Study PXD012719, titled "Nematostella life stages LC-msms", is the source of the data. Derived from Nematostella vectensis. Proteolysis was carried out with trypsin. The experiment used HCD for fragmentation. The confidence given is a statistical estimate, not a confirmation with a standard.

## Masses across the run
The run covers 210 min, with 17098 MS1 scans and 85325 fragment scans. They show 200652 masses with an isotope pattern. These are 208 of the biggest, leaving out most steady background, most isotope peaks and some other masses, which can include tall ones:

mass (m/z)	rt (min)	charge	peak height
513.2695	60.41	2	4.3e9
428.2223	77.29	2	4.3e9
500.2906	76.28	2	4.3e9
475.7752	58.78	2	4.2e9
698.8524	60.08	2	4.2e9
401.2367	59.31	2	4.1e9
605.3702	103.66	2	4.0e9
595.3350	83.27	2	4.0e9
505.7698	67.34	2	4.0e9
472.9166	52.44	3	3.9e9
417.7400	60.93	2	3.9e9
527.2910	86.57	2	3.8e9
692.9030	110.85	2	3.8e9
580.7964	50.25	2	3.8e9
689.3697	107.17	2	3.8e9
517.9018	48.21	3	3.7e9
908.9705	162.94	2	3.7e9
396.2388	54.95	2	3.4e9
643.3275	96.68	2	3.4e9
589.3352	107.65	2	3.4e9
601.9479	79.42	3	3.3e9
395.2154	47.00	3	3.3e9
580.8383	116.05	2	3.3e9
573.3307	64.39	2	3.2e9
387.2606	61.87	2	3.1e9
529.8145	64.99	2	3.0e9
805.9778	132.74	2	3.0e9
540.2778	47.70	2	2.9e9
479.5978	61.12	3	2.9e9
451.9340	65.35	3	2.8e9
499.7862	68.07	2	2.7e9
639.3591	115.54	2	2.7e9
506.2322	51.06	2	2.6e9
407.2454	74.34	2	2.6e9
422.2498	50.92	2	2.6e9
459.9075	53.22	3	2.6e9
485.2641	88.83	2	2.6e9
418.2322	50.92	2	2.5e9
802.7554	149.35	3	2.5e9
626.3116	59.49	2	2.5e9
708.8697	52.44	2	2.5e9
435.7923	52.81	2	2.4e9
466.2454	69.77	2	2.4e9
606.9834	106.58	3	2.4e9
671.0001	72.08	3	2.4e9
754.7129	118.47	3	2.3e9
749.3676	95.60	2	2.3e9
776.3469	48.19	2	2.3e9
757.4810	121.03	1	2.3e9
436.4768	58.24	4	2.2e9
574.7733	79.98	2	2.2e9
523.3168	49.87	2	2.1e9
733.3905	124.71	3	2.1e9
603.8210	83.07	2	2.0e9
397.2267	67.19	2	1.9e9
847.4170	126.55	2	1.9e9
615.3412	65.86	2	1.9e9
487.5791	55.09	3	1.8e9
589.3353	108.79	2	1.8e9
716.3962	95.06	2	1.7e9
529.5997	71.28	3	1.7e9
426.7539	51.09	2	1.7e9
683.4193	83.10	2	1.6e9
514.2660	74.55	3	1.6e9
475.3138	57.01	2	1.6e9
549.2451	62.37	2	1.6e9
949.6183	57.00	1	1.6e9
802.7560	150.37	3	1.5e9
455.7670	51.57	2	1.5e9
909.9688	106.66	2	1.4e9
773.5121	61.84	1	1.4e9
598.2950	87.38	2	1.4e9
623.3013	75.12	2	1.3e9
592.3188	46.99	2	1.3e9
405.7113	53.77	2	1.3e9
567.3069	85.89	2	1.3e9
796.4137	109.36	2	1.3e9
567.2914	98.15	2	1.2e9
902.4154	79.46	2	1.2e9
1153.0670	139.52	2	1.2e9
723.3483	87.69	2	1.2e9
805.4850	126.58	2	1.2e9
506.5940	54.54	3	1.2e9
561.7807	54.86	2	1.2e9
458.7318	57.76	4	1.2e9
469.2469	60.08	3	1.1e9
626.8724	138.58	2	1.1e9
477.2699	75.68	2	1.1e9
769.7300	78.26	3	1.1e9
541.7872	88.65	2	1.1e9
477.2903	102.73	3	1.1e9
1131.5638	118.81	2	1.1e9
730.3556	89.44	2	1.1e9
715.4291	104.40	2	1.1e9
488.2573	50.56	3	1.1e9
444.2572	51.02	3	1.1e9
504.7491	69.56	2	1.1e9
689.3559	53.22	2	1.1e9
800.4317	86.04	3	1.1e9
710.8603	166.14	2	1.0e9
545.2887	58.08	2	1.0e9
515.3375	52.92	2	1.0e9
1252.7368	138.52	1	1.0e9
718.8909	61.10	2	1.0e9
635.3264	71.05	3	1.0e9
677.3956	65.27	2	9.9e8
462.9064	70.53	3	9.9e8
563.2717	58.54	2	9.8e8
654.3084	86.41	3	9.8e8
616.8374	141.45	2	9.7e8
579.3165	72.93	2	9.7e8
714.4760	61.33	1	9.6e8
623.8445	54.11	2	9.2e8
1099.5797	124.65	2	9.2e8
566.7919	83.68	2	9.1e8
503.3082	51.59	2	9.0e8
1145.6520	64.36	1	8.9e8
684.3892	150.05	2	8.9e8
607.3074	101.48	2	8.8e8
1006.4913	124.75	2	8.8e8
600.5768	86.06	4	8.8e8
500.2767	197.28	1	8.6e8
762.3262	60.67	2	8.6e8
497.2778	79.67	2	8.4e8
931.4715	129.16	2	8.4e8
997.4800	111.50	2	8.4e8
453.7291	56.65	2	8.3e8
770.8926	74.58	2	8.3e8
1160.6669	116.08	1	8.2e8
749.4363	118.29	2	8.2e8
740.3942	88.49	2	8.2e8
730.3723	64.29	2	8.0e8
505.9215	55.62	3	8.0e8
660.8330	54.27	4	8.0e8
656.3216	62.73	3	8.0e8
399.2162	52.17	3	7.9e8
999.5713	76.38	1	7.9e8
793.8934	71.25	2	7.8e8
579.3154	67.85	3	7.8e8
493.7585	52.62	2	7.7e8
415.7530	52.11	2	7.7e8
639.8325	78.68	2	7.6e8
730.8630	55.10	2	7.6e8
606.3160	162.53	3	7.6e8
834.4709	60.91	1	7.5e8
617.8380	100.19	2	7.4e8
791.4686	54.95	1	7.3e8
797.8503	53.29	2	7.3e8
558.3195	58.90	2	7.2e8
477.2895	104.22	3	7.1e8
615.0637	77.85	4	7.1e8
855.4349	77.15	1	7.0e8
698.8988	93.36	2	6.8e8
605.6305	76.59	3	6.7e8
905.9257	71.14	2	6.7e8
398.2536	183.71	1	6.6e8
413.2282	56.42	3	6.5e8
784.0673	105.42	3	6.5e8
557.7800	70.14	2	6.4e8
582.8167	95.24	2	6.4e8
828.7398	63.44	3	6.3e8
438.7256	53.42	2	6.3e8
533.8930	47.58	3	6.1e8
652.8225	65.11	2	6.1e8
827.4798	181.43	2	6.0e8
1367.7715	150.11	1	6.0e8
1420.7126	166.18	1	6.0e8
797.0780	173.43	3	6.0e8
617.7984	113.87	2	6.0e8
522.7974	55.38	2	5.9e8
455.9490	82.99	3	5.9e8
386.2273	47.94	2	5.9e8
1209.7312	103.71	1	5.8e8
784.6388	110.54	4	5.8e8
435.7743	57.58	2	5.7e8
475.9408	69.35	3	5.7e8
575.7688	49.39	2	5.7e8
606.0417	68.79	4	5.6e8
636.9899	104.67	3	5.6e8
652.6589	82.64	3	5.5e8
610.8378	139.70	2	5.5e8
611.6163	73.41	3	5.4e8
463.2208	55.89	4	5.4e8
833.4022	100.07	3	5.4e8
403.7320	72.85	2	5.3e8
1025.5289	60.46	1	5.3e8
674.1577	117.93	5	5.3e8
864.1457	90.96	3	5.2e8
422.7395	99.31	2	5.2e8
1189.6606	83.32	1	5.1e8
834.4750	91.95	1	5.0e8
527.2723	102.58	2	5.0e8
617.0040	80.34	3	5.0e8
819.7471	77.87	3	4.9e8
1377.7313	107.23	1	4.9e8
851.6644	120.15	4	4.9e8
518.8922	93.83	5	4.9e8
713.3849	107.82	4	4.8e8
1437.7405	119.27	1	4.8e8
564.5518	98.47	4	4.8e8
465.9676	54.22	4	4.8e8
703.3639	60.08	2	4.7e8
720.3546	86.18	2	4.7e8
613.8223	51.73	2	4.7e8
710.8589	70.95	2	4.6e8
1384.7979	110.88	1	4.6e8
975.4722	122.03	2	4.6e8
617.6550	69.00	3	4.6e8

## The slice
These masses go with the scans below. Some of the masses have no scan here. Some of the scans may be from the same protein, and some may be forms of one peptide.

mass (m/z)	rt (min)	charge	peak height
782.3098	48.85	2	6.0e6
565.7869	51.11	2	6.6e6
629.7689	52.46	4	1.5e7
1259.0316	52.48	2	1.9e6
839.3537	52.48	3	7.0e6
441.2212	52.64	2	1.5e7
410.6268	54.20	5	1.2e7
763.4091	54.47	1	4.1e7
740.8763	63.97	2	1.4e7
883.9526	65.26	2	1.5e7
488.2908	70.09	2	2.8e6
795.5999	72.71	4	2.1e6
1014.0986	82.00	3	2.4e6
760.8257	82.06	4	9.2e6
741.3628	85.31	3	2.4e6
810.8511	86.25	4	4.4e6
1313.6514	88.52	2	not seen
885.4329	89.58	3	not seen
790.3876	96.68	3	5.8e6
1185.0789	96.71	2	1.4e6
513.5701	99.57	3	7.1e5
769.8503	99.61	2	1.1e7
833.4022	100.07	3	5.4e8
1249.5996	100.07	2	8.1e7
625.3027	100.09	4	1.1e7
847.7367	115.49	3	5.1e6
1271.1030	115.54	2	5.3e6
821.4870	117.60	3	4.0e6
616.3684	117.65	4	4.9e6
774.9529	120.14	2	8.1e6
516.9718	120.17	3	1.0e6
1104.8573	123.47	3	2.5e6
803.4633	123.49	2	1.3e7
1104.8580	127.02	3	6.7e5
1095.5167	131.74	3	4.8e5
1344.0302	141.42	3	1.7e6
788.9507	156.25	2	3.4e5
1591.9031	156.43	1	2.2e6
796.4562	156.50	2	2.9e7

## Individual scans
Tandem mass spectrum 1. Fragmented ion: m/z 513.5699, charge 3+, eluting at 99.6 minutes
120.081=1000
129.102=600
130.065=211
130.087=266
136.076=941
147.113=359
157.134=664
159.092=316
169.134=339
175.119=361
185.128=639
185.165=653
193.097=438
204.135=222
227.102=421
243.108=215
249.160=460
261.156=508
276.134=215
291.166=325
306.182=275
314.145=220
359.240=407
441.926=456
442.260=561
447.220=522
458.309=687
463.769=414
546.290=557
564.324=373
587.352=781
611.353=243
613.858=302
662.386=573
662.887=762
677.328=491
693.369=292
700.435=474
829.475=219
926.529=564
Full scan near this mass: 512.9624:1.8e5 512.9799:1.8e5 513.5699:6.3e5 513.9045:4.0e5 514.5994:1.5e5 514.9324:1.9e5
Likeliest peptide: FENDGWLMVADNK (0.90)
Source protein: Uncharacterized protein (NEMVEDRAFT_v1g243058, A7S5T2)
Peak identities: 120.081 -> imm. F, 129.102 -> y1-H2O, 546.290 -> y5, 447.220 -> y4, 261.156 -> y2, 677.328 -> y6, 147.113 -> y1, 159.092 -> imm. W, 130.087 -> y1-NH3

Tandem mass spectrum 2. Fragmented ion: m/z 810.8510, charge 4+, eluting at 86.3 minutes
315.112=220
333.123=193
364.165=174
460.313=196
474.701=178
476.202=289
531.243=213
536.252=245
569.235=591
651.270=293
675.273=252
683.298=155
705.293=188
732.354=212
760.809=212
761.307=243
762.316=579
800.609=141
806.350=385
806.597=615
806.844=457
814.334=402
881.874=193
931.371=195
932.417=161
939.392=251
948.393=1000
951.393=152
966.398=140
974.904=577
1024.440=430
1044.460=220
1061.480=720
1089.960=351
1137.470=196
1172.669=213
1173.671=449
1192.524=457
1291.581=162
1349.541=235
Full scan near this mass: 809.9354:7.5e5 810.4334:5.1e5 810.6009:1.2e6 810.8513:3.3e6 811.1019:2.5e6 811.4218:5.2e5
Likeliest peptide: RFE[+43.9898]NDGWLMVADNKGNPDGEHYDATC[+57.0215]GK (0.35)
Source protein: Uncharacterized protein (NEMVEDRAFT_v1g243058, A7S5T2), if the peptide is right
Peak identities: 806.597 -> prec-NH3++++, 569.235 -> y10++, 974.904 -> y18++, 806.844 -> prec-NH3++++ M+1, 1024.440 -> y19++, 814.334 -> y7, 806.350 -> prec-H2O++++, 1089.960 -> y20++, 651.270 -> y6, 476.202 -> y8++, 675.273 -> y12++, 939.392 -> y17++, 536.252 -> y5, 761.307 -> y14++ M+1, 1349.541 -> y12, 315.112 -> internal ATC[+57.0215]-H2O, 1044.460 -> b8-H2O, 760.809 -> y14++, 1137.470 -> y10, 931.371 -> b7-H2O, 333.123 -> internal ATC[+57.0215], 881.874 -> y16++, 364.165 -> y3, 683.298 -> y19+++, 951.393 -> y8, 966.398 -> y18-NH3++

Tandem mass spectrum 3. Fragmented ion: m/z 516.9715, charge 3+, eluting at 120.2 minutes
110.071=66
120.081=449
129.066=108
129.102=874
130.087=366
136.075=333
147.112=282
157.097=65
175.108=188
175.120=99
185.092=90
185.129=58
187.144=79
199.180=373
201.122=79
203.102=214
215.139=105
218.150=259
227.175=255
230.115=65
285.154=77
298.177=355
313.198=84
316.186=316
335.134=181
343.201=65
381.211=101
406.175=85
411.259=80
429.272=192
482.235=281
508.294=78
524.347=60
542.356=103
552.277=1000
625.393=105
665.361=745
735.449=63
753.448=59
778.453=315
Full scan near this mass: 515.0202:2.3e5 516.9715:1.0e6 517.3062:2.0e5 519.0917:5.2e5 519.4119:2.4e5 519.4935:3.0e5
Likeliest peptide: TTIILTQLIGNYAK (0.99)
Source protein: Uncharacterized protein (NEMVEDRAFT_v1g243058, A7S5T2)
Peak identities: 552.277 -> y5, 129.102 -> y1-H2O, 665.361 -> y6, 199.180 -> internal II-CO, 130.087 -> y1-NH3, 298.177 -> b3-H2O, 136.075 -> imm. Y, 316.186 -> b3, 778.453 -> y7, 147.112 -> y1, 218.150 -> y2, 227.175 -> internal II, 203.102 -> b2, 429.272 -> b4, 175.108 -> a2, 335.134 -> internal GNY, 215.139 -> internal TI, 625.393 -> b6-H2O, 542.356 -> b5, 381.211 -> y3, 185.092 -> b2-H2O, 411.259 -> b4-H2O, 187.144 -> internal TI-CO, 201.122 -> y2-NH3, 285.154 -> internal IGN, 230.115 -> internal TQ, 524.347 -> b5-H2O, 753.448 -> b7-H2O

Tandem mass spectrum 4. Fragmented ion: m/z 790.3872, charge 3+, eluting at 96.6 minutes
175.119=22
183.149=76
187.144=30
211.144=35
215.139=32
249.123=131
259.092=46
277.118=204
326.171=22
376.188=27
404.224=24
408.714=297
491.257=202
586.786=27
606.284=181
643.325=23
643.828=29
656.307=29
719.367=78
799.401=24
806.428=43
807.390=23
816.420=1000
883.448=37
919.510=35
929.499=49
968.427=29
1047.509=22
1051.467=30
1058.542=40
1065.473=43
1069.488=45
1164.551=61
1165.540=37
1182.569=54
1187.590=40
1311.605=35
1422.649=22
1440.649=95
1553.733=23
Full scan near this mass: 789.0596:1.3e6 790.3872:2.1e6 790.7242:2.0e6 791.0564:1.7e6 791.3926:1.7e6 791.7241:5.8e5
Likeliest peptide: FEVGEDKYTIEEIPLDSGATR (0.99)
Source protein: Uncharacterized protein (NEMVEDRAFT_v1g243058, A7S5T2)
Peak identities: 816.420 -> y8, 408.714 -> y8++, 277.118 -> b2, 491.257 -> y5, 606.284 -> y6, 249.123 -> a2, 1440.649 -> b12, 719.367 -> y7, 183.149 -> internal IP-CO, 1164.551 -> b10-H2O, 1182.569 -> b10, 929.499 -> y9, 259.092 -> internal EE, 1069.488 -> b9, 1058.542 -> y10, 1187.590 -> y11, 1165.540 -> b10-NH3, 1311.605 -> b11, 211.144 -> internal IP, 215.139 -> internal TI, 1051.467 -> b9-H2O, 187.144 -> internal TI-CO, 968.427 -> b8, 656.307 -> b11++, 376.188 -> b3, 404.224 -> y4, 799.401 -> y8-NH3, 1553.733 -> b13, 175.119 -> y1, 1422.649 -> b12-H2O, 1047.509 -> b19++, 326.171 -> internal PLD

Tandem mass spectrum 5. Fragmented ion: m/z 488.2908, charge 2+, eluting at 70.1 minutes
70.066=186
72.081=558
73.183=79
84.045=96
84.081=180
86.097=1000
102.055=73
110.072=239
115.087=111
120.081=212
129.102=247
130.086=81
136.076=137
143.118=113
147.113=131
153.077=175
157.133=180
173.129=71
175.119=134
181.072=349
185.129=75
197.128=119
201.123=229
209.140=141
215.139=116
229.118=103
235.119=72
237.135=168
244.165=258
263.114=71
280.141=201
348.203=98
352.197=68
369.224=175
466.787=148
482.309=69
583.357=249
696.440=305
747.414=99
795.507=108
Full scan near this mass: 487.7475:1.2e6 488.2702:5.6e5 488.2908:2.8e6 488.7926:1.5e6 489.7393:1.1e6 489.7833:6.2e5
Likeliest peptide: [+43.0058]-HVLTIPPR (0.90)
Source protein: Uncharacterized protein (NEMVEDRAFT_v1g243058, A7S5T2)
Peak identities: 86.097 -> imm. L/I, 72.081 -> imm. V, 181.072 -> b1, 696.440 -> y6, 583.357 -> y5, 110.072 -> imm. H, 280.141 -> b2, 70.066 -> imm. P, 153.077 -> a1, 369.224 -> y3, 175.119 -> y1, 197.128 -> internal LT-H2O, 215.139 -> internal LT, 795.507 -> y7, 482.309 -> y4, 352.197 -> y3-NH3

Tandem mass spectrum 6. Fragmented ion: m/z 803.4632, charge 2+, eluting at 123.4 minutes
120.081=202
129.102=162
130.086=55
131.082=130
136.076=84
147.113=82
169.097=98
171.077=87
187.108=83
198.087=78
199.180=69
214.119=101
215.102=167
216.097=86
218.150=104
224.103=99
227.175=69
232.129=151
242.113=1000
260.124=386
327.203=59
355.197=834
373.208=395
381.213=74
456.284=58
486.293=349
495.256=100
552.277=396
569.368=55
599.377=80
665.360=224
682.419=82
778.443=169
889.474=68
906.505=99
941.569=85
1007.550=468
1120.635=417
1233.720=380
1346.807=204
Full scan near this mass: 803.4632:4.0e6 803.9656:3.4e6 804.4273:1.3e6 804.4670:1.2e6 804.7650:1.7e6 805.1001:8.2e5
Compared with scan 3, this peptide measures about 57.02 Da heavier. Recurring here: that scan's y1, y2, y3, y5, y6 and y7. Shifted by that mass: that scan's b2 to 260.124, b3 to 373.208, b4 to 486.293, b5 to 599.377.
Likeliest peptide: [+57.0215]-TTIILTQLIGNYAK (0.70)
Source protein: Uncharacterized protein (NEMVEDRAFT_v1g243058, A7S5T2), if the peptide is right
Peak identities: 242.113 -> b2-H2O, 355.197 -> b3-H2O, 1007.550 -> y9, 1120.635 -> y10, 552.277 -> y5, 373.208 -> b3, 260.124 -> b2, 1233.720 -> y11, 486.293 -> b4, 665.360 -> y6, 1346.807 -> y12, 778.443 -> y7, 129.102 -> y1-H2O, 232.129 -> a2, 131.082 -> a1, 218.150 -> y2, 495.256 -> y4, 906.505 -> y8, 941.569 -> b8, 136.076 -> imm. Y, 147.113 -> y1, 682.419 -> b6-H2O, 599.377 -> b5, 381.213 -> y3, 199.180 -> internal II-CO, 227.175 -> internal II, 889.474 -> y8-NH3, 456.284 -> internal ILTQ, 130.086 -> y1-NH3

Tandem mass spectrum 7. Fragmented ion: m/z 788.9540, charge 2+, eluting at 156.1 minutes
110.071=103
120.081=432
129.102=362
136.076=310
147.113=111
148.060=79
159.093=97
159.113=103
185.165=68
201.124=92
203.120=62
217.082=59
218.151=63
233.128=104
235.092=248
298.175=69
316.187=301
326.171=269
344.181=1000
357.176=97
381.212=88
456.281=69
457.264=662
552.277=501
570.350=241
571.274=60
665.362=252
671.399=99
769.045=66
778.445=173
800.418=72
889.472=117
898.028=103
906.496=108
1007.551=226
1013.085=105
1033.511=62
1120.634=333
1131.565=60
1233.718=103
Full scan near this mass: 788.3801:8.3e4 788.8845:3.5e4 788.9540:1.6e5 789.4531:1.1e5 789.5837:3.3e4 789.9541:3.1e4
Against scan 3, the neutral mass is about 28.00 Da heavier. Shared peaks include that scan's y1, y2, y3, y5, y6 and y7. Shifted by that mass: scan 3's b3 to 344.181, b4 to 457.264, b5 to 570.350.
Likeliest peptide: [+27.9949]-TTIILTQLIGNYAK (0.90)
Source protein: Uncharacterized protein (NEMVEDRAFT_v1g243058, A7S5T2)
Peak identities: 344.181 -> b3, 457.264 -> b4, 552.277 -> y5, 129.102 -> y1-H2O, 1120.634 -> y10, 136.076 -> imm. Y, 316.187 -> a3, 326.171 -> b3-H2O, 665.362 -> y6, 570.350 -> b5, 1007.551 -> y9, 778.445 -> y7, 889.472 -> y8-NH3, 147.113 -> y1, 906.496 -> y8, 1233.718 -> y11, 671.399 -> b6, 201.124 -> y2-NH3, 381.212 -> y3, 456.281 -> internal ILTQ, 218.151 -> y2

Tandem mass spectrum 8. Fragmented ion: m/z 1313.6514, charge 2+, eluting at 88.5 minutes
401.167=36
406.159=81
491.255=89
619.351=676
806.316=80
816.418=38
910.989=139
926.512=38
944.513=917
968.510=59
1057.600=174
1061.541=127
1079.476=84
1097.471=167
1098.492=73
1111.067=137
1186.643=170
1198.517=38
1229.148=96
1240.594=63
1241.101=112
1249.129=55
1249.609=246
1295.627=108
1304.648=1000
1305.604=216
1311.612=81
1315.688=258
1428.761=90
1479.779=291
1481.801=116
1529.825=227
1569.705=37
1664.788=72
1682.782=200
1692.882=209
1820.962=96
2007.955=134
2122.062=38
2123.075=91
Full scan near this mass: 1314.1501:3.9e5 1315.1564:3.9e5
Likeliest peptide: EFEVGEDKYTIEEIPLDSGATRK (0.99)
Source protein: Uncharacterized protein (NEMVEDRAFT_v1g243058, A7S5T2)
Peak identities: 1304.648 -> prec-H2O++, 944.513 -> y9, 619.351 -> y6, 1315.688 -> y12, 1529.825 -> y14, 1692.882 -> y15, 1682.782 -> b14, 1057.600 -> y10, 1186.643 -> y11, 1097.471 -> b9, 910.989 -> y16++, 1111.067 -> y20++, 2007.955 -> b17, 1061.541 -> y19++, 1241.101 -> b22++ M+1, 1820.962 -> y16, 2123.075 -> y19 M+1, 1428.761 -> y13, 1079.476 -> b9-H2O, 1311.612 -> b11, 406.159 -> b3, 806.316 -> b7, 1664.788 -> b14-H2O, 1240.594 -> b22++, 968.510 -> y17++, 1249.129 -> y22++, 926.512 -> y9-H2O, 2122.062 -> y19, 1198.517 -> b10, 1569.705 -> b13, 401.167 -> internal VGED

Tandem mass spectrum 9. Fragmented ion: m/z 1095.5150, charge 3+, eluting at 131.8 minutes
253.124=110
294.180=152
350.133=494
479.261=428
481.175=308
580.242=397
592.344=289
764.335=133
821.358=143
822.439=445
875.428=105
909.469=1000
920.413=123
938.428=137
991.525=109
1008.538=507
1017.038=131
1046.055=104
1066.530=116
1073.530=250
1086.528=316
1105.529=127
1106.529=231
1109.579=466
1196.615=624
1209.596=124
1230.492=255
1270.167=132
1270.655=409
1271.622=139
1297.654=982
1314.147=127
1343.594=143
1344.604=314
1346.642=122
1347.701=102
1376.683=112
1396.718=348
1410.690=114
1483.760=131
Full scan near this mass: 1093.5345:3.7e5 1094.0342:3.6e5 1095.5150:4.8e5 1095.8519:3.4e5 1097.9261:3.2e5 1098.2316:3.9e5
Likeliest peptide: ADYMVTTGVTQTEETSSSVTSTVSTEIGGAFK (0.90)
Source protein: Uncharacterized protein (NEMVEDRAFT_v1g243058, A7S5T2)
Peak identities: 909.469 -> y9, 1297.654 -> y13, 1196.615 -> y12, 1008.538 -> y10, 350.133 -> b3, 1109.579 -> y11, 822.439 -> y8, 479.261 -> y5, 580.242 -> b5, 1396.718 -> y14, 481.175 -> b4, 592.344 -> y6, 294.180 -> y2, 821.358 -> b8-H2O, 938.428 -> b9, 764.335 -> b7-H2O, 1483.760 -> y15, 920.413 -> b9-H2O

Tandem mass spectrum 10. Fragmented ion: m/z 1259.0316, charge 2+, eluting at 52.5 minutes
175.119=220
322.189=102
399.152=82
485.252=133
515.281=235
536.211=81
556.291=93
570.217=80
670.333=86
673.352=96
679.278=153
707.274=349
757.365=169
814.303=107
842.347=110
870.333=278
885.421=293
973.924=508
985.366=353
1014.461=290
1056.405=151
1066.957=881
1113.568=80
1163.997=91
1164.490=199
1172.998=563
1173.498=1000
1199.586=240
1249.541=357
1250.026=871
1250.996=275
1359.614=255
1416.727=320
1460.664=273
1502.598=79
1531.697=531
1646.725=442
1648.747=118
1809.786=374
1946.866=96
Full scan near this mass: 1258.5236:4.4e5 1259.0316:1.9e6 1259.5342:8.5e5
Likeliest peptide: GNPDGEHYDATC[+57.0215]GKEQSNAYFR picked at isotope +1 (0.99)
Source protein: Uncharacterized protein (NEMVEDRAFT_v1g243058, A7S5T2)
Peak identities: 1173.498 -> y20++ M+1, 1066.957 -> y18++, 1250.026 -> prec-NH3++, 1172.998 -> y20++, 1531.697 -> y13, 973.924 -> y16++, 1646.725 -> y14, 1809.786 -> y15, 1249.541 -> prec-H2O++, 985.366 -> b9, 707.274 -> b7, 885.421 -> y7, 1014.461 -> y8, 870.333 -> b8, 1460.664 -> y12, 1359.614 -> y11, 1199.586 -> y10, 175.119 -> y1, 1164.490 -> y20-NH3++, 757.365 -> y6, 679.278 -> a7, 1056.405 -> b10, 485.252 -> y3, 842.347 -> a8, 322.189 -> y2, 1946.866 -> y16, 556.291 -> y4, 1163.997 -> y20-H2O++, 670.333 -> y5, 399.152 -> internal PDGE, 536.211 -> internal PDGEH, 570.217 -> b6, 1502.598 -> b14

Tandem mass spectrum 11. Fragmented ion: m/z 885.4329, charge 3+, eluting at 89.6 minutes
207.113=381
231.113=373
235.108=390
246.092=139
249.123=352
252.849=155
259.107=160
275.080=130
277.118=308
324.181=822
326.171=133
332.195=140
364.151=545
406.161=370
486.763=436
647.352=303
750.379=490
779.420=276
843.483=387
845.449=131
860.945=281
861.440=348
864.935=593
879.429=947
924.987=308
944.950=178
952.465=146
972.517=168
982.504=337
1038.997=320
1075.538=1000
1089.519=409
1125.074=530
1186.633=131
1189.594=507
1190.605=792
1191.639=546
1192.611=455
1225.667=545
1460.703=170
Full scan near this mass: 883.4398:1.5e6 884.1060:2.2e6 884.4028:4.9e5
Likeliest peptide: EFEVGEDKYTIEEIPLDS[+27.9949]GATRK (0.25) / EFEVGEDKYTIEEIPLDSGAT[+27.9949]RK (0.10)
Source protein: Uncharacterized protein (NEMVEDRAFT_v1g243058, A7S5T2), if the peptide is right
Peak identities, taking the likeliest candidate: 1075.538 -> y19++, 879.429 -> prec-H2O+++, 324.181 -> y6++, 1125.074 -> y20++, 1189.594 -> y21++, 486.763 -> y9++, 406.161 -> b3, 249.123 -> a2, 861.440 -> y15++ M+1, 982.504 -> y17++, 924.987 -> y16++, 277.118 -> b2, 647.352 -> y6, 860.945 -> y15++, 779.420 -> y14++, 972.517 -> y9, 259.107 -> b2-H2O, 326.171 -> internal PLD

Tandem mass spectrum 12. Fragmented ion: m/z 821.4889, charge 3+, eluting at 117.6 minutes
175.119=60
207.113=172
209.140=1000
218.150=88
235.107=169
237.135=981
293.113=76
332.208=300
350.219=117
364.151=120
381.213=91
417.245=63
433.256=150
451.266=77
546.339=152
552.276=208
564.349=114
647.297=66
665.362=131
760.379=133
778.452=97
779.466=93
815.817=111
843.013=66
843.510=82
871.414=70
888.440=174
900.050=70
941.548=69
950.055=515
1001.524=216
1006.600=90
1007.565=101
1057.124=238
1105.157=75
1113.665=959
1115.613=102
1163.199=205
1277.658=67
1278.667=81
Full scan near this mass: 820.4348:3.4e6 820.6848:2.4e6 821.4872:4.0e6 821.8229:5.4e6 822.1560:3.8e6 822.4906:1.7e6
Against scan 3, the neutral mass is about 913.55 Da heavier. The peaks in common include scan 3's y2, y3, y5, y6 and y7.
Likeliest peptide: HVLTIPPRTTIILTQLIGNYAK (0.99)
Source protein: Uncharacterized protein (NEMVEDRAFT_v1g243058, A7S5T2)
Peak identities: 209.140 -> a2, 237.135 -> b2, 1113.665 -> y20++, 950.055 -> y17++, 332.208 -> b3-H2O, 1057.124 -> y19++, 552.276 -> y5, 1163.199 -> y21++, 207.113 -> internal YA-CO, 235.107 -> internal YA, 546.339 -> b5-H2O, 433.256 -> b4-H2O, 665.362 -> y6, 350.219 -> b3, 564.349 -> b5, 815.817 -> prec-NH3+++, 778.452 -> y7, 381.213 -> y3, 1006.600 -> y18++, 218.150 -> y2, 843.510 -> b15++ M+1, 451.266 -> b4, 1105.157 -> y20-NH3++, 941.548 -> y17-NH3++, 843.013 -> b15++

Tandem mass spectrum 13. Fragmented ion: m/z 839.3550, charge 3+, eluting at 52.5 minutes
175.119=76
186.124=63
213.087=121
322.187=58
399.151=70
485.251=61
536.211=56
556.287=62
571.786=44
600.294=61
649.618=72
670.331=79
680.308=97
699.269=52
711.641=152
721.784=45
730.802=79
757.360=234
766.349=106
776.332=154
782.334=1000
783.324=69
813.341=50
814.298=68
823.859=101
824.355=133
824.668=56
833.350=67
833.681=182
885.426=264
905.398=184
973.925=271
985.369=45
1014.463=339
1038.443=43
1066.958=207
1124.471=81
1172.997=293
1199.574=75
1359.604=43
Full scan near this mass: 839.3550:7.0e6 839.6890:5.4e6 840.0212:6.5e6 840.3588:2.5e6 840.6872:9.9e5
Likeliest peptide: GNPDGEHYDATC[+57.0215]GKEQSNAYFR (0.99)
Source protein: Uncharacterized protein (NEMVEDRAFT_v1g243058, A7S5T2)
Peak identities: 782.334 -> y20+++, 1014.463 -> y8, 1172.997 -> y20++, 973.925 -> y16++, 885.426 -> y7, 757.360 -> y6, 1066.958 -> y18++, 905.398 -> y15++, 833.681 -> prec-NH3+++, 824.355 -> y14++ M+1, 213.087 -> internal PD, 766.349 -> y13++, 823.859 -> y14++, 680.308 -> y11++, 1124.471 -> y19++, 670.331 -> y5, 175.119 -> y1, 1199.574 -> y10, 399.151 -> internal PDGE, 833.350 -> prec-H2O+++, 186.124 -> internal GK, 556.287 -> y4, 485.251 -> y3, 600.294 -> y10++, 322.187 -> y2, 536.211 -> internal PDGEH, 699.269 -> internal PDGEHY, 985.369 -> b9, 571.786 -> y9++, 1359.604 -> y11, 1038.443 -> y17++

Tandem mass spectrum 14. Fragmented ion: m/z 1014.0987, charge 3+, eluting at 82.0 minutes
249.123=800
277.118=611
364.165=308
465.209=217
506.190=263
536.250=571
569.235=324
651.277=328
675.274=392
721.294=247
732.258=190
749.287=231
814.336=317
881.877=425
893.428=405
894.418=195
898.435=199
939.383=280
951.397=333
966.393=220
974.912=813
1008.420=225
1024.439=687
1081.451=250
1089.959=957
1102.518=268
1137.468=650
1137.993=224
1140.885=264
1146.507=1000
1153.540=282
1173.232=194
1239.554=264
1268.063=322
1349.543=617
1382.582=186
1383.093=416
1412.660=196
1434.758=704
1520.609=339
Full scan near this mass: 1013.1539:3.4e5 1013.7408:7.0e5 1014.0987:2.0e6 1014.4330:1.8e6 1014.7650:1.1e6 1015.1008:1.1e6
Likeliest peptide: FENDGWLMVADNKGNPDGEHYDATC[+57.0215]GK (0.99)
Source protein: Uncharacterized protein (NEMVEDRAFT_v1g243058, A7S5T2)
Peak identities: 1146.507 -> y21++, 1089.959 -> y20++, 974.912 -> y18++, 249.123 -> a2, 1024.439 -> y19++, 1137.468 -> y10, 1349.543 -> y12, 277.118 -> b2, 536.250 -> y5, 881.877 -> y16++, 1383.093 -> y25++ M+1, 675.274 -> y12++, 1520.609 -> y14, 951.397 -> y8, 651.277 -> y6, 569.235 -> y10++, 1268.063 -> y23++, 814.336 -> y7, 364.165 -> y3, 939.383 -> y17++, 1239.554 -> y22++, 506.190 -> b4, 1081.451 -> y20-NH3++, 721.294 -> a6, 749.287 -> b6, 1008.420 -> prec-NH3+++, 1137.993 -> y21-NH3++, 966.393 -> y18-NH3++, 465.209 -> y4, 732.258 -> b6-NH3, 1382.582 -> y25++

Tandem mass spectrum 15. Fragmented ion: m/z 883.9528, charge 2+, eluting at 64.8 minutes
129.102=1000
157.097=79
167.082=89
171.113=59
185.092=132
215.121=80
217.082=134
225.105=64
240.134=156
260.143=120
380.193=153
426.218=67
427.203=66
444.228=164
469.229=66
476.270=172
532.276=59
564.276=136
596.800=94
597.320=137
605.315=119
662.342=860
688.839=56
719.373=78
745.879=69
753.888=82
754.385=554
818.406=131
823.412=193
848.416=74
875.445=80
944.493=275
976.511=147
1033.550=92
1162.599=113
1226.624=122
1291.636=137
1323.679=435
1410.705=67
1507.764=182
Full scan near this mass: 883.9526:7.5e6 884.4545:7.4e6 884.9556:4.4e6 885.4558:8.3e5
Likeliest peptide: KMPSPPGQPLEEKSEL (0.99)
Source protein: Uncharacterized protein (NEMVEDRAFT_v1g243058, A7S5T2)
Peak identities: 662.342 -> y12++, 754.385 -> y14++, 1323.679 -> y12, 944.493 -> y8, 823.412 -> b8, 1507.764 -> y14, 476.270 -> y4, 444.228 -> b4, 380.193 -> internal PPGQ, 1291.636 -> b12, 597.320 -> internal PLEEK, 564.276 -> internal PSPPGQ, 217.082 -> internal SE, 185.092 -> internal PS, 818.406 -> b15++, 1226.624 -> y11, 260.143 -> b2, 605.315 -> y5, 1162.599 -> b11, 1033.550 -> b10, 167.082 -> internal PS-H2O, 753.888 -> b14++, 875.445 -> prec-NH3++, 157.097 -> internal PS-CO, 745.879 -> y14-NH3++, 1410.705 -> y13, 426.218 -> b4-H2O, 469.229 -> internal PLEE, 427.203 -> b4-NH3

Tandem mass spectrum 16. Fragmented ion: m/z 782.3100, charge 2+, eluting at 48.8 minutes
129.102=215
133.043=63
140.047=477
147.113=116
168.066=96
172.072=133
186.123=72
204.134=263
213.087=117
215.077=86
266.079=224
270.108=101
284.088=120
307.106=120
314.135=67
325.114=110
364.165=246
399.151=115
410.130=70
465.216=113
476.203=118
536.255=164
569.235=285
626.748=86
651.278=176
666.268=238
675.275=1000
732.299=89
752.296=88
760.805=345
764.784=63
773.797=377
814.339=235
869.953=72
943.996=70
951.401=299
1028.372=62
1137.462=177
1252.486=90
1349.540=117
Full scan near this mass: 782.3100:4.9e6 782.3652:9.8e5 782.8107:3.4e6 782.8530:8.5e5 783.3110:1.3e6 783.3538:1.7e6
Relative to scan 14, this peptide measures about 1476.67 Da lighter. Shared peaks include scan 14's y5, y6, y7, y8, y10, y10++, y12 and y12++.
Likeliest peptide: [+43.0058]-GNPDGEHYDATC[+57.0215]GK (0.85)
Source protein: Uncharacterized protein (NEMVEDRAFT_v1g243058, A7S5T2)
Peak identities: 675.275 -> y12++, 773.797 -> prec-NH3++, 951.401 -> y8, 569.235 -> y10++, 204.134 -> y2, 364.165 -> y3, 666.268 -> y12-H2O++, 814.339 -> y7, 129.102 -> y1-H2O, 1137.462 -> y10, 651.278 -> y6, 536.255 -> y5, 476.203 -> y8++, 1349.540 -> y12, 213.087 -> internal PD, 147.113 -> y1, 399.151 -> internal PDGE, 465.216 -> y4, 270.108 -> internal PDG, 1252.486 -> y11, 732.299 -> y13++, 215.077 -> b2, 626.748 -> y11++, 186.123 -> y2-H2O, 410.130 -> b4-NH3, 133.043 -> imm. C(cam), 1028.372 -> b9

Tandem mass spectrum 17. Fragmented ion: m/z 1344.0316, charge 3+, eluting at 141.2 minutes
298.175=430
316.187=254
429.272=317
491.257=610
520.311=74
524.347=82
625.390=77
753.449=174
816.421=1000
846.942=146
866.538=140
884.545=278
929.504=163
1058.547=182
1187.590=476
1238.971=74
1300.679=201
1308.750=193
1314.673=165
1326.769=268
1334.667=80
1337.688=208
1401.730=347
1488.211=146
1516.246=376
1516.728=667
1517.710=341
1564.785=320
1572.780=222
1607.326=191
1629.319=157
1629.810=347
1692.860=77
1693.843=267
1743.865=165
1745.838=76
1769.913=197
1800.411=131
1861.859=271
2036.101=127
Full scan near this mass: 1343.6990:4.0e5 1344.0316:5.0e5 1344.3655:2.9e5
Likeliest peptide: TTIILTQLIGNYAKEFEVGEDKYTIEEIPLDSGATR picked at isotope +2 (0.85) / TTIILTQLIGN[+0.9840]YAKEFEVGEDKYTIEEIPLDSGATR picked at isotope +1 (0.05)
Source protein: Uncharacterized protein (NEMVEDRAFT_v1g243058, A7S5T2)
Peak identities, taking the likeliest candidate: 816.421 -> y8, 491.257 -> y5, 1187.590 -> y11, 298.175 -> b3-H2O, 1401.730 -> y13, 1629.810 -> y29++ M+1, 1564.785 -> y14, 429.272 -> b4, 884.545 -> b8, 316.187 -> b3, 1572.780 -> y28++, 1337.688 -> prec-NH3+++, 1300.679 -> y12, 1058.547 -> y10, 753.449 -> b7-H2O, 1743.865 -> y31++, 929.504 -> y9, 1629.319 -> y29++, 846.942 -> y15++, 866.538 -> b8-H2O, 1800.411 -> y32++, 524.347 -> b5-H2O, 625.390 -> b6-H2O

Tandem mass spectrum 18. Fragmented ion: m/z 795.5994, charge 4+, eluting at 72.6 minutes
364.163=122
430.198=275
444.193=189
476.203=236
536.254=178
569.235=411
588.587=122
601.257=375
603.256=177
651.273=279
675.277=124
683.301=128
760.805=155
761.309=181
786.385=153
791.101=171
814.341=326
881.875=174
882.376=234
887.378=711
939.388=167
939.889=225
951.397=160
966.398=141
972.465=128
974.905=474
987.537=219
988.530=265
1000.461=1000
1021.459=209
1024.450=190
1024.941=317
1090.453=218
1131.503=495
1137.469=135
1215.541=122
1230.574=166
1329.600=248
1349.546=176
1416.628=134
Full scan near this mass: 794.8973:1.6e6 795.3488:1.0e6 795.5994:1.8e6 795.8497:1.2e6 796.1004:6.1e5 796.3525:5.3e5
Likeliest peptide: RFEN[-17.0265]DGWLMVADNKGNPDGEHYDATC[+57.0215]GK (0.30)
Source protein: Uncharacterized protein (NEMVEDRAFT_v1g243058, A7S5T2), if the peptide is right
Peak identities: 974.905 -> y18++, 569.235 -> y10++, 814.341 -> y7, 651.273 -> y6, 476.203 -> y8++, 882.376 -> y16++ M+1, 939.889 -> y17++ M+1, 1024.450 -> y19++, 761.309 -> y14++ M+1, 536.254 -> y5, 1349.546 -> y12, 881.875 -> y16++, 791.101 -> prec-H2O++++, 939.388 -> y17++, 951.397 -> y8, 760.805 -> y14++, 966.398 -> y18-NH3++, 1137.469 -> y10, 683.301 -> y19+++, 675.277 -> y12++, 364.163 -> y3

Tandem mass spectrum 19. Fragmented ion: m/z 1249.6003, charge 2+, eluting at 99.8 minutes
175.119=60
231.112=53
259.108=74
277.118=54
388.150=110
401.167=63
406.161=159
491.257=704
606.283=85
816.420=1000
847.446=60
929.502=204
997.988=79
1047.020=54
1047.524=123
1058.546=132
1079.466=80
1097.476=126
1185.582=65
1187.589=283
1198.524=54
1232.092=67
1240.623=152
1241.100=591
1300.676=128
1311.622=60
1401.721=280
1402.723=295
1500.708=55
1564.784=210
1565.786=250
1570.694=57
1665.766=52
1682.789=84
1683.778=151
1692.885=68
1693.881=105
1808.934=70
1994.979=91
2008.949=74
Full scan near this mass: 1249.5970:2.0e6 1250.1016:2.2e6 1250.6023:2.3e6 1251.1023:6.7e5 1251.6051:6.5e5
Compared with scan 8, this peptide measures about 128.10 Da lighter. The peaks in common include scan 8's b3, b9, b10 and b14. Moved by the same mass: that scan's y6 to 491.257 (y5 here), y9 to 816.420 (y8 here), y10 to 929.502 (y9 here), y11 to 1058.546 (y10 here), y12 to 1187.589 (y11 here).
Likeliest peptide: EFEVGEDKYTIEEIPLDSGATR (0.99)
Source protein: Uncharacterized protein (NEMVEDRAFT_v1g243058, A7S5T2)
Peak identities: 816.420 -> y8, 491.257 -> y5, 1402.723 -> y13 M+1, 1187.589 -> y11, 1401.721 -> y13, 1565.786 -> y14 M+1, 1564.784 -> y14, 929.502 -> y9, 406.161 -> b3, 1683.778 -> b14 M+1, 1058.546 -> y10, 1300.676 -> y12, 1097.476 -> b9, 1047.524 -> y19++ M+1, 388.150 -> b3-H2O, 1693.881 -> y15 M+1, 606.283 -> y6, 1682.789 -> b14, 1079.466 -> b9-H2O, 259.108 -> b2-H2O, 1692.885 -> y15, 401.167 -> internal VGED, 175.119 -> y1, 1047.020 -> y19++, 277.118 -> b2, 1198.524 -> b10, 1665.766 -> b14-NH3

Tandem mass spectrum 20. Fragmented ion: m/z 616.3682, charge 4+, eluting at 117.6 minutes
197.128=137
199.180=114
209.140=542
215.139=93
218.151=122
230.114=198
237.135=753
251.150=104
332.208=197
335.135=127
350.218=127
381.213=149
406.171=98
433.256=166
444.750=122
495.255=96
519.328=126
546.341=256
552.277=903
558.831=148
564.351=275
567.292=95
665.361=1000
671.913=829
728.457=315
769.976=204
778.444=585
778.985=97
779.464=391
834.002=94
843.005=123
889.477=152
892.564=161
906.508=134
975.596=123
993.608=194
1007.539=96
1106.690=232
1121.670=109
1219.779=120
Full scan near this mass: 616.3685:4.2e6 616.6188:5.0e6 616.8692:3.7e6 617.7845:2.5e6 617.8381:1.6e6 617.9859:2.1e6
Same neutral mass as scan 12, at another charge and at about the same time. The peaks in common include scan 12's b3, b5, b15++, y2, y3, y5, y6 and y7.
Likeliest peptide: HVLTIPPRTTIILTQLIGNYAK (0.99)
Source protein: Uncharacterized protein (NEMVEDRAFT_v1g243058, A7S5T2)
Peak identities: 665.361 -> y6, 552.277 -> y5, 671.913 -> b12++, 237.135 -> b2, 778.444 -> y7, 209.140 -> a2, 728.457 -> b13++, 564.351 -> b5, 546.341 -> b5-H2O, 769.976 -> b14-H2O++, 230.114 -> internal TQ, 332.208 -> b3-H2O, 433.256 -> b4-H2O, 889.477 -> y8-NH3, 381.213 -> y3, 558.831 -> b10++, 197.128 -> internal LT-H2O, 906.508 -> y8, 335.135 -> internal GNY, 350.218 -> b3, 975.596 -> b18-H2O++, 843.005 -> b15++, 218.151 -> y2, 406.171 -> internal GNYA, 778.985 -> b14++, 495.255 -> y4, 834.002 -> b15-H2O++, 215.139 -> internal LT

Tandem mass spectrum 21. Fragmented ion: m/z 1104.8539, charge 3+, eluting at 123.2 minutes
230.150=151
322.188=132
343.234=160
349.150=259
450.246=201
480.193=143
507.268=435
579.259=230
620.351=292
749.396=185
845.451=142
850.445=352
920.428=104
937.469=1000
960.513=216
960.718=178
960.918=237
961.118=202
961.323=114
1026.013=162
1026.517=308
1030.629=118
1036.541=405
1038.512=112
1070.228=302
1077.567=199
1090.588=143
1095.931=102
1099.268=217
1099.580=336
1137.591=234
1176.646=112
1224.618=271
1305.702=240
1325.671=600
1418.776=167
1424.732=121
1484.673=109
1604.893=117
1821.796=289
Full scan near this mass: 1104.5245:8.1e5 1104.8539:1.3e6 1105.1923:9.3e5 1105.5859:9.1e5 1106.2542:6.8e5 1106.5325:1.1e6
Likeliest peptide: none found

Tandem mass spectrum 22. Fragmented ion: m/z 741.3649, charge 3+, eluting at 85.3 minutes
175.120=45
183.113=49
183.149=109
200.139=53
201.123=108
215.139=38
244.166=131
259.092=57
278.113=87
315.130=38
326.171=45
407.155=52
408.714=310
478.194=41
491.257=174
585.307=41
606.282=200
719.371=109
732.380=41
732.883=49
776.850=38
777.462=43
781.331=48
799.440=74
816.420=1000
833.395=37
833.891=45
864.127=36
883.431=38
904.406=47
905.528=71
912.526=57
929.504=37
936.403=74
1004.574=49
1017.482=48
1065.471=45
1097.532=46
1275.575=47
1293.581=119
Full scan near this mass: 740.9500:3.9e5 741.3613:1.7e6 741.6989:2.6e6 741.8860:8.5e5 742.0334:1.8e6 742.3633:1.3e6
Relative to scan 4, this peptide measures about 147.07 Da lighter. Shared peaks include scan 4's y1, y5, y6, y7, y8, y8++ and y9. Moved by the same mass: scan 4's b12 to 1293.581 (b11 here).
Likeliest peptide: EVGEDKYTIEEIPLDSGATR (0.90)
Source protein: Uncharacterized protein (NEMVEDRAFT_v1g243058, A7S5T2)
Peak identities: 816.420 -> y8, 408.714 -> y8++, 606.282 -> y6, 491.257 -> y5, 1293.581 -> b11, 719.371 -> y7, 201.123 -> a2, 259.092 -> internal EE, 1017.482 -> b9-H2O, 1275.575 -> b11-H2O, 904.406 -> b8-H2O, 175.120 -> y1, 326.171 -> internal PLD, 215.139 -> internal TI, 929.504 -> y9

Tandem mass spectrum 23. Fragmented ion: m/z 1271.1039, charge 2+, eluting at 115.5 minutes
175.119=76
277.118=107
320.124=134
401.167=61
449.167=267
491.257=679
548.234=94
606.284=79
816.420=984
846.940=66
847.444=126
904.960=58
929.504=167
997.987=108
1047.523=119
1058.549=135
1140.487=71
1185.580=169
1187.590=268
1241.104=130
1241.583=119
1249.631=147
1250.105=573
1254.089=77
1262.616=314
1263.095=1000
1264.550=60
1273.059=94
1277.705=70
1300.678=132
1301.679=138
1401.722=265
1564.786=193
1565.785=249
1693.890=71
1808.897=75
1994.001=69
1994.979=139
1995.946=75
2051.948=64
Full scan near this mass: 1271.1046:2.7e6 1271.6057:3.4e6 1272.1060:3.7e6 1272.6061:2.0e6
Relative to scan 19, the neutral mass is about 43.01 Da heavier. Shared peaks include scan 19's y6, y8, y9, y10, y11, y12, y13 and y14. Shifted by that mass: scan 19's b2 to 320.124, b3 to 449.167, b9 to 1140.487.
Likeliest peptide: [+43.0058]-EFEVGEDKYTIEEIPLDSGATR (0.85)
Source protein: Uncharacterized protein (NEMVEDRAFT_v1g243058, A7S5T2)
Peak identities: 816.420 -> y8, 491.257 -> y5, 1187.590 -> y11, 449.167 -> b3, 1401.722 -> y13, 1565.785 -> y14 M+1, 1564.786 -> y14, 929.504 -> y9, 1301.679 -> y12 M+1, 1058.549 -> y10, 320.124 -> b2, 1300.678 -> y12, 847.444 -> y15++ M+1, 277.118 -> internal FE, 548.234 -> b4, 606.284 -> y6, 175.119 -> y1, 1140.487 -> b9, 846.940 -> y15++, 401.167 -> internal VGED

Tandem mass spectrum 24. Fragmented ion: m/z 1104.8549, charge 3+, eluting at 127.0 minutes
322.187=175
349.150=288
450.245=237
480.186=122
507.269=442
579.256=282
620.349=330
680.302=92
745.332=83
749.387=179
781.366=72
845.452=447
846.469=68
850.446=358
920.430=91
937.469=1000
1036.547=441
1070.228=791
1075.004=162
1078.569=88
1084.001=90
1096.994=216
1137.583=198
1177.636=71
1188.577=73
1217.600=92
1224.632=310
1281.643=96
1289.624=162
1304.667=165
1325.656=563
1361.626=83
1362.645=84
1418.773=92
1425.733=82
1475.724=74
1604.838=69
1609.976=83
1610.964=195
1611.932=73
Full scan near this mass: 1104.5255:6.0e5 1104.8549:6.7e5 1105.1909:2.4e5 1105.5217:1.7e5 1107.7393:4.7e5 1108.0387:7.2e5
Likeliest peptide: no confident match

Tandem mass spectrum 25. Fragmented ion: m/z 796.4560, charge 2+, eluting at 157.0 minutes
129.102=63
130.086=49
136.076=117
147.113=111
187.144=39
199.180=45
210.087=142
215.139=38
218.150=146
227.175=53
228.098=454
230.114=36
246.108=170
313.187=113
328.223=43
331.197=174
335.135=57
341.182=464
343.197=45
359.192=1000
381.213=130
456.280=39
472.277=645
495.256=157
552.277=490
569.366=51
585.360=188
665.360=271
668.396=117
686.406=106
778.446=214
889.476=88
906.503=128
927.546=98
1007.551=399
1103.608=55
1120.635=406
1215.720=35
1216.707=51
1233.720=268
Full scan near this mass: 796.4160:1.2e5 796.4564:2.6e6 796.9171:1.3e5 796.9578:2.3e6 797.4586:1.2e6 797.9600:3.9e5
Compared with scan 3, this peptide measures about 43.00 Da heavier. Shared peaks include that scan's y1, y2, y3, y5, y6 and y7. Shifted by that mass: scan 3's b2 to 246.108, b3 to 359.192, b4 to 472.277, b5 to 585.360.
Likeliest peptide: [+43.0058]-TTIILTQLIGNYAK (0.90)
Source protein: Uncharacterized protein (NEMVEDRAFT_v1g243058, A7S5T2)
Peak identities: 359.192 -> b3, 472.277 -> b4, 552.277 -> y5, 341.182 -> b3-H2O, 228.098 -> b2-H2O, 1120.635 -> y10, 1007.551 -> y9, 665.360 -> y6, 1233.720 -> y11, 778.446 -> y7, 585.360 -> b5, 331.197 -> a3, 246.108 -> b2, 495.256 -> y4, 218.150 -> y2, 381.213 -> y3, 906.503 -> y8, 136.076 -> imm. Y, 668.396 -> b6-H2O, 147.113 -> y1, 686.406 -> b6, 927.546 -> b8, 889.476 -> y8-NH3, 129.102 -> y1-H2O, 335.135 -> internal GNY, 1103.608 -> y10-NH3, 227.175 -> internal II, 130.086 -> y1-NH3, 343.197 -> internal LTQ, 199.180 -> internal II-CO, 328.223 -> internal TII, 187.144 -> internal TI-CO, 456.280 -> internal ILTQ, 215.139 -> internal TI, 230.114 -> internal TQ

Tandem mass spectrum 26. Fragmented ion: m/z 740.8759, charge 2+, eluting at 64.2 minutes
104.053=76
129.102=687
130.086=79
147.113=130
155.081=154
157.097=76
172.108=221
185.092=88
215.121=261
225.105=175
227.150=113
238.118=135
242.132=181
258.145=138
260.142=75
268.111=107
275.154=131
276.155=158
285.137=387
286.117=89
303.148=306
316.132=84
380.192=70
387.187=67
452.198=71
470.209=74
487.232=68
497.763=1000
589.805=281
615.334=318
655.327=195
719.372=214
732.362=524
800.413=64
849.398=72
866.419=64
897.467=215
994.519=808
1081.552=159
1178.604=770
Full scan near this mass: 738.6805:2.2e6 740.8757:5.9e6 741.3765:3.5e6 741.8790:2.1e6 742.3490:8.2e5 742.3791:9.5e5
Likeliest peptide: [+43.0058]-KMPSPPGQPLEEK (0.90)
Source protein: Uncharacterized protein (NEMVEDRAFT_v1g243058, A7S5T2)
Peak identities: 497.763 -> y9++, 994.519 -> y9, 1178.604 -> y11, 129.102 -> y1-H2O, 732.362 -> prec-NH3++, 285.137 -> b2-H2O, 615.334 -> y5, 303.148 -> b2, 589.805 -> y11++, 172.108 -> b1, 897.467 -> y8, 655.327 -> y12++, 1081.552 -> y10, 276.155 -> y2, 155.081 -> internal PG, 258.145 -> y2-H2O, 275.154 -> a2, 147.113 -> y1, 185.092 -> internal PS, 316.132 -> internal MPS, 130.086 -> y1-NH3, 157.097 -> internal PS-CO, 104.053 -> imm. M, 470.209 -> b4-NH3, 849.398 -> b8-NH3, 380.192 -> internal PPGQ, 487.232 -> b4, 387.187 -> y3-H2O, 800.413 -> y7, 866.419 -> b8

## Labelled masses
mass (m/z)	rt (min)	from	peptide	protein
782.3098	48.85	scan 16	[+43.0058]-GNPDGEHYDATC[+57.0215]GK	Uncharacterized protein (A7S5T2)
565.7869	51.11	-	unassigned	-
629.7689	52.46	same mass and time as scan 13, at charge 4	GNPDGEHYDATC[+57.0215]GKEQSNAYFR	Uncharacterized protein (A7S5T2)
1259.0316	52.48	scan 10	GNPDGEHYDATC[+57.0215]GKEQSNAYFR picked at isotope +1	Uncharacterized protein (A7S5T2)
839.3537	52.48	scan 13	GNPDGEHYDATC[+57.0215]GKEQSNAYFR	Uncharacterized protein (A7S5T2)
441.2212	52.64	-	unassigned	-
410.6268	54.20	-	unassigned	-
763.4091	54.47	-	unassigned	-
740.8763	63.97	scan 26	[+43.0058]-KMPSPPGQPLEEK	Uncharacterized protein (A7S5T2)
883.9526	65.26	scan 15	KMPSPPGQPLEEKSEL	Uncharacterized protein (A7S5T2)
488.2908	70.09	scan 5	[+43.0058]-HVLTIPPR	Uncharacterized protein (A7S5T2)
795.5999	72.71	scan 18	RFEN[-17.0265]DGWLMVADNKGNPDGEHYDATC[+57.0215]GK (only a guess)	Uncharacterized protein (A7S5T2), if the peptide is right
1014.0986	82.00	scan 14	FENDGWLMVADNKGNPDGEHYDATC[+57.0215]GK	Uncharacterized protein (A7S5T2)
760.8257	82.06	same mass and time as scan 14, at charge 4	FENDGWLMVADNKGNPDGEHYDATC[+57.0215]GK	Uncharacterized protein (A7S5T2)
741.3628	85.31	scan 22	EVGEDKYTIEEIPLDSGATR	Uncharacterized protein (A7S5T2)
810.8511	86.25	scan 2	RFE[+43.9898]NDGWLMVADNKGNPDGEHYDATC[+57.0215]GK (only a guess)	Uncharacterized protein (A7S5T2), if the peptide is right
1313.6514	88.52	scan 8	EFEVGEDKYTIEEIPLDSGATRK	Uncharacterized protein (A7S5T2)
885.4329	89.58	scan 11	EFEVGEDKYTIEEIPLDS[+27.9949]GATRK (only a guess)	Uncharacterized protein (A7S5T2), if the peptide is right
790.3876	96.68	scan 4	FEVGEDKYTIEEIPLDSGATR	Uncharacterized protein (A7S5T2)
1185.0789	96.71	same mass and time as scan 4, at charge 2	FEVGEDKYTIEEIPLDSGATR	Uncharacterized protein (A7S5T2)
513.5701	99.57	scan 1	FENDGWLMVADNK	Uncharacterized protein (A7S5T2)
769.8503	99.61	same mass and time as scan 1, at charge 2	FENDGWLMVADNK	Uncharacterized protein (A7S5T2)
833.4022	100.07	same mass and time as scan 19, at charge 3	EFEVGEDKYTIEEIPLDSGATR	Uncharacterized protein (A7S5T2)
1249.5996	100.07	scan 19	EFEVGEDKYTIEEIPLDSGATR	Uncharacterized protein (A7S5T2)
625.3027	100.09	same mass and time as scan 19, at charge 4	EFEVGEDKYTIEEIPLDSGATR	Uncharacterized protein (A7S5T2)
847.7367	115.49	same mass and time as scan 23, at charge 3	[+43.0058]-EFEVGEDKYTIEEIPLDSGATR	Uncharacterized protein (A7S5T2)
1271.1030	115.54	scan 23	[+43.0058]-EFEVGEDKYTIEEIPLDSGATR	Uncharacterized protein (A7S5T2)
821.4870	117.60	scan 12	HVLTIPPRTTIILTQLIGNYAK	Uncharacterized protein (A7S5T2)
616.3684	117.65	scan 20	HVLTIPPRTTIILTQLIGNYAK	Uncharacterized protein (A7S5T2)
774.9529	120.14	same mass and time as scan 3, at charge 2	TTIILTQLIGNYAK	Uncharacterized protein (A7S5T2)
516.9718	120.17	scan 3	TTIILTQLIGNYAK	Uncharacterized protein (A7S5T2)
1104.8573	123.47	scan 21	unassigned	-
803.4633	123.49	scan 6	[+57.0215]-TTIILTQLIGNYAK (uncertain)	Uncharacterized protein (A7S5T2), if the peptide is right
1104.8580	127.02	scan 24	unassigned	-
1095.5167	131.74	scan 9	ADYMVTTGVTQTEETSSSVTSTVSTEIGGAFK	Uncharacterized protein (A7S5T2)
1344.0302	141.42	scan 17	TTIILTQLIGNYAKEFEVGEDKYTIEEIPLDSGATR picked at isotope +2	Uncharacterized protein (A7S5T2)
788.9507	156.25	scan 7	[+27.9949]-TTIILTQLIGNYAK	Uncharacterized protein (A7S5T2)
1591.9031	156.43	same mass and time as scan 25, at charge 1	[+43.0058]-TTIILTQLIGNYAK	Uncharacterized protein (A7S5T2)
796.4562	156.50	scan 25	[+43.0058]-TTIILTQLIGNYAK	Uncharacterized protein (A7S5T2)

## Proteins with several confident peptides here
- Scans 1, 3, 4, 5, 7, 8, 9, 10, 12, 13, 14, 15, 16, 17, 19, 20, 22, 23, 25 and 26: 15 peptides of Uncharacterized protein (NEMVEDRAFT_v1g243058, A7S5T2). These scans cover residues 147-181, 207-238, 268-312 and 314-329 of its 329 residues. Scans 2, 6, 11 and 18 may belong here too.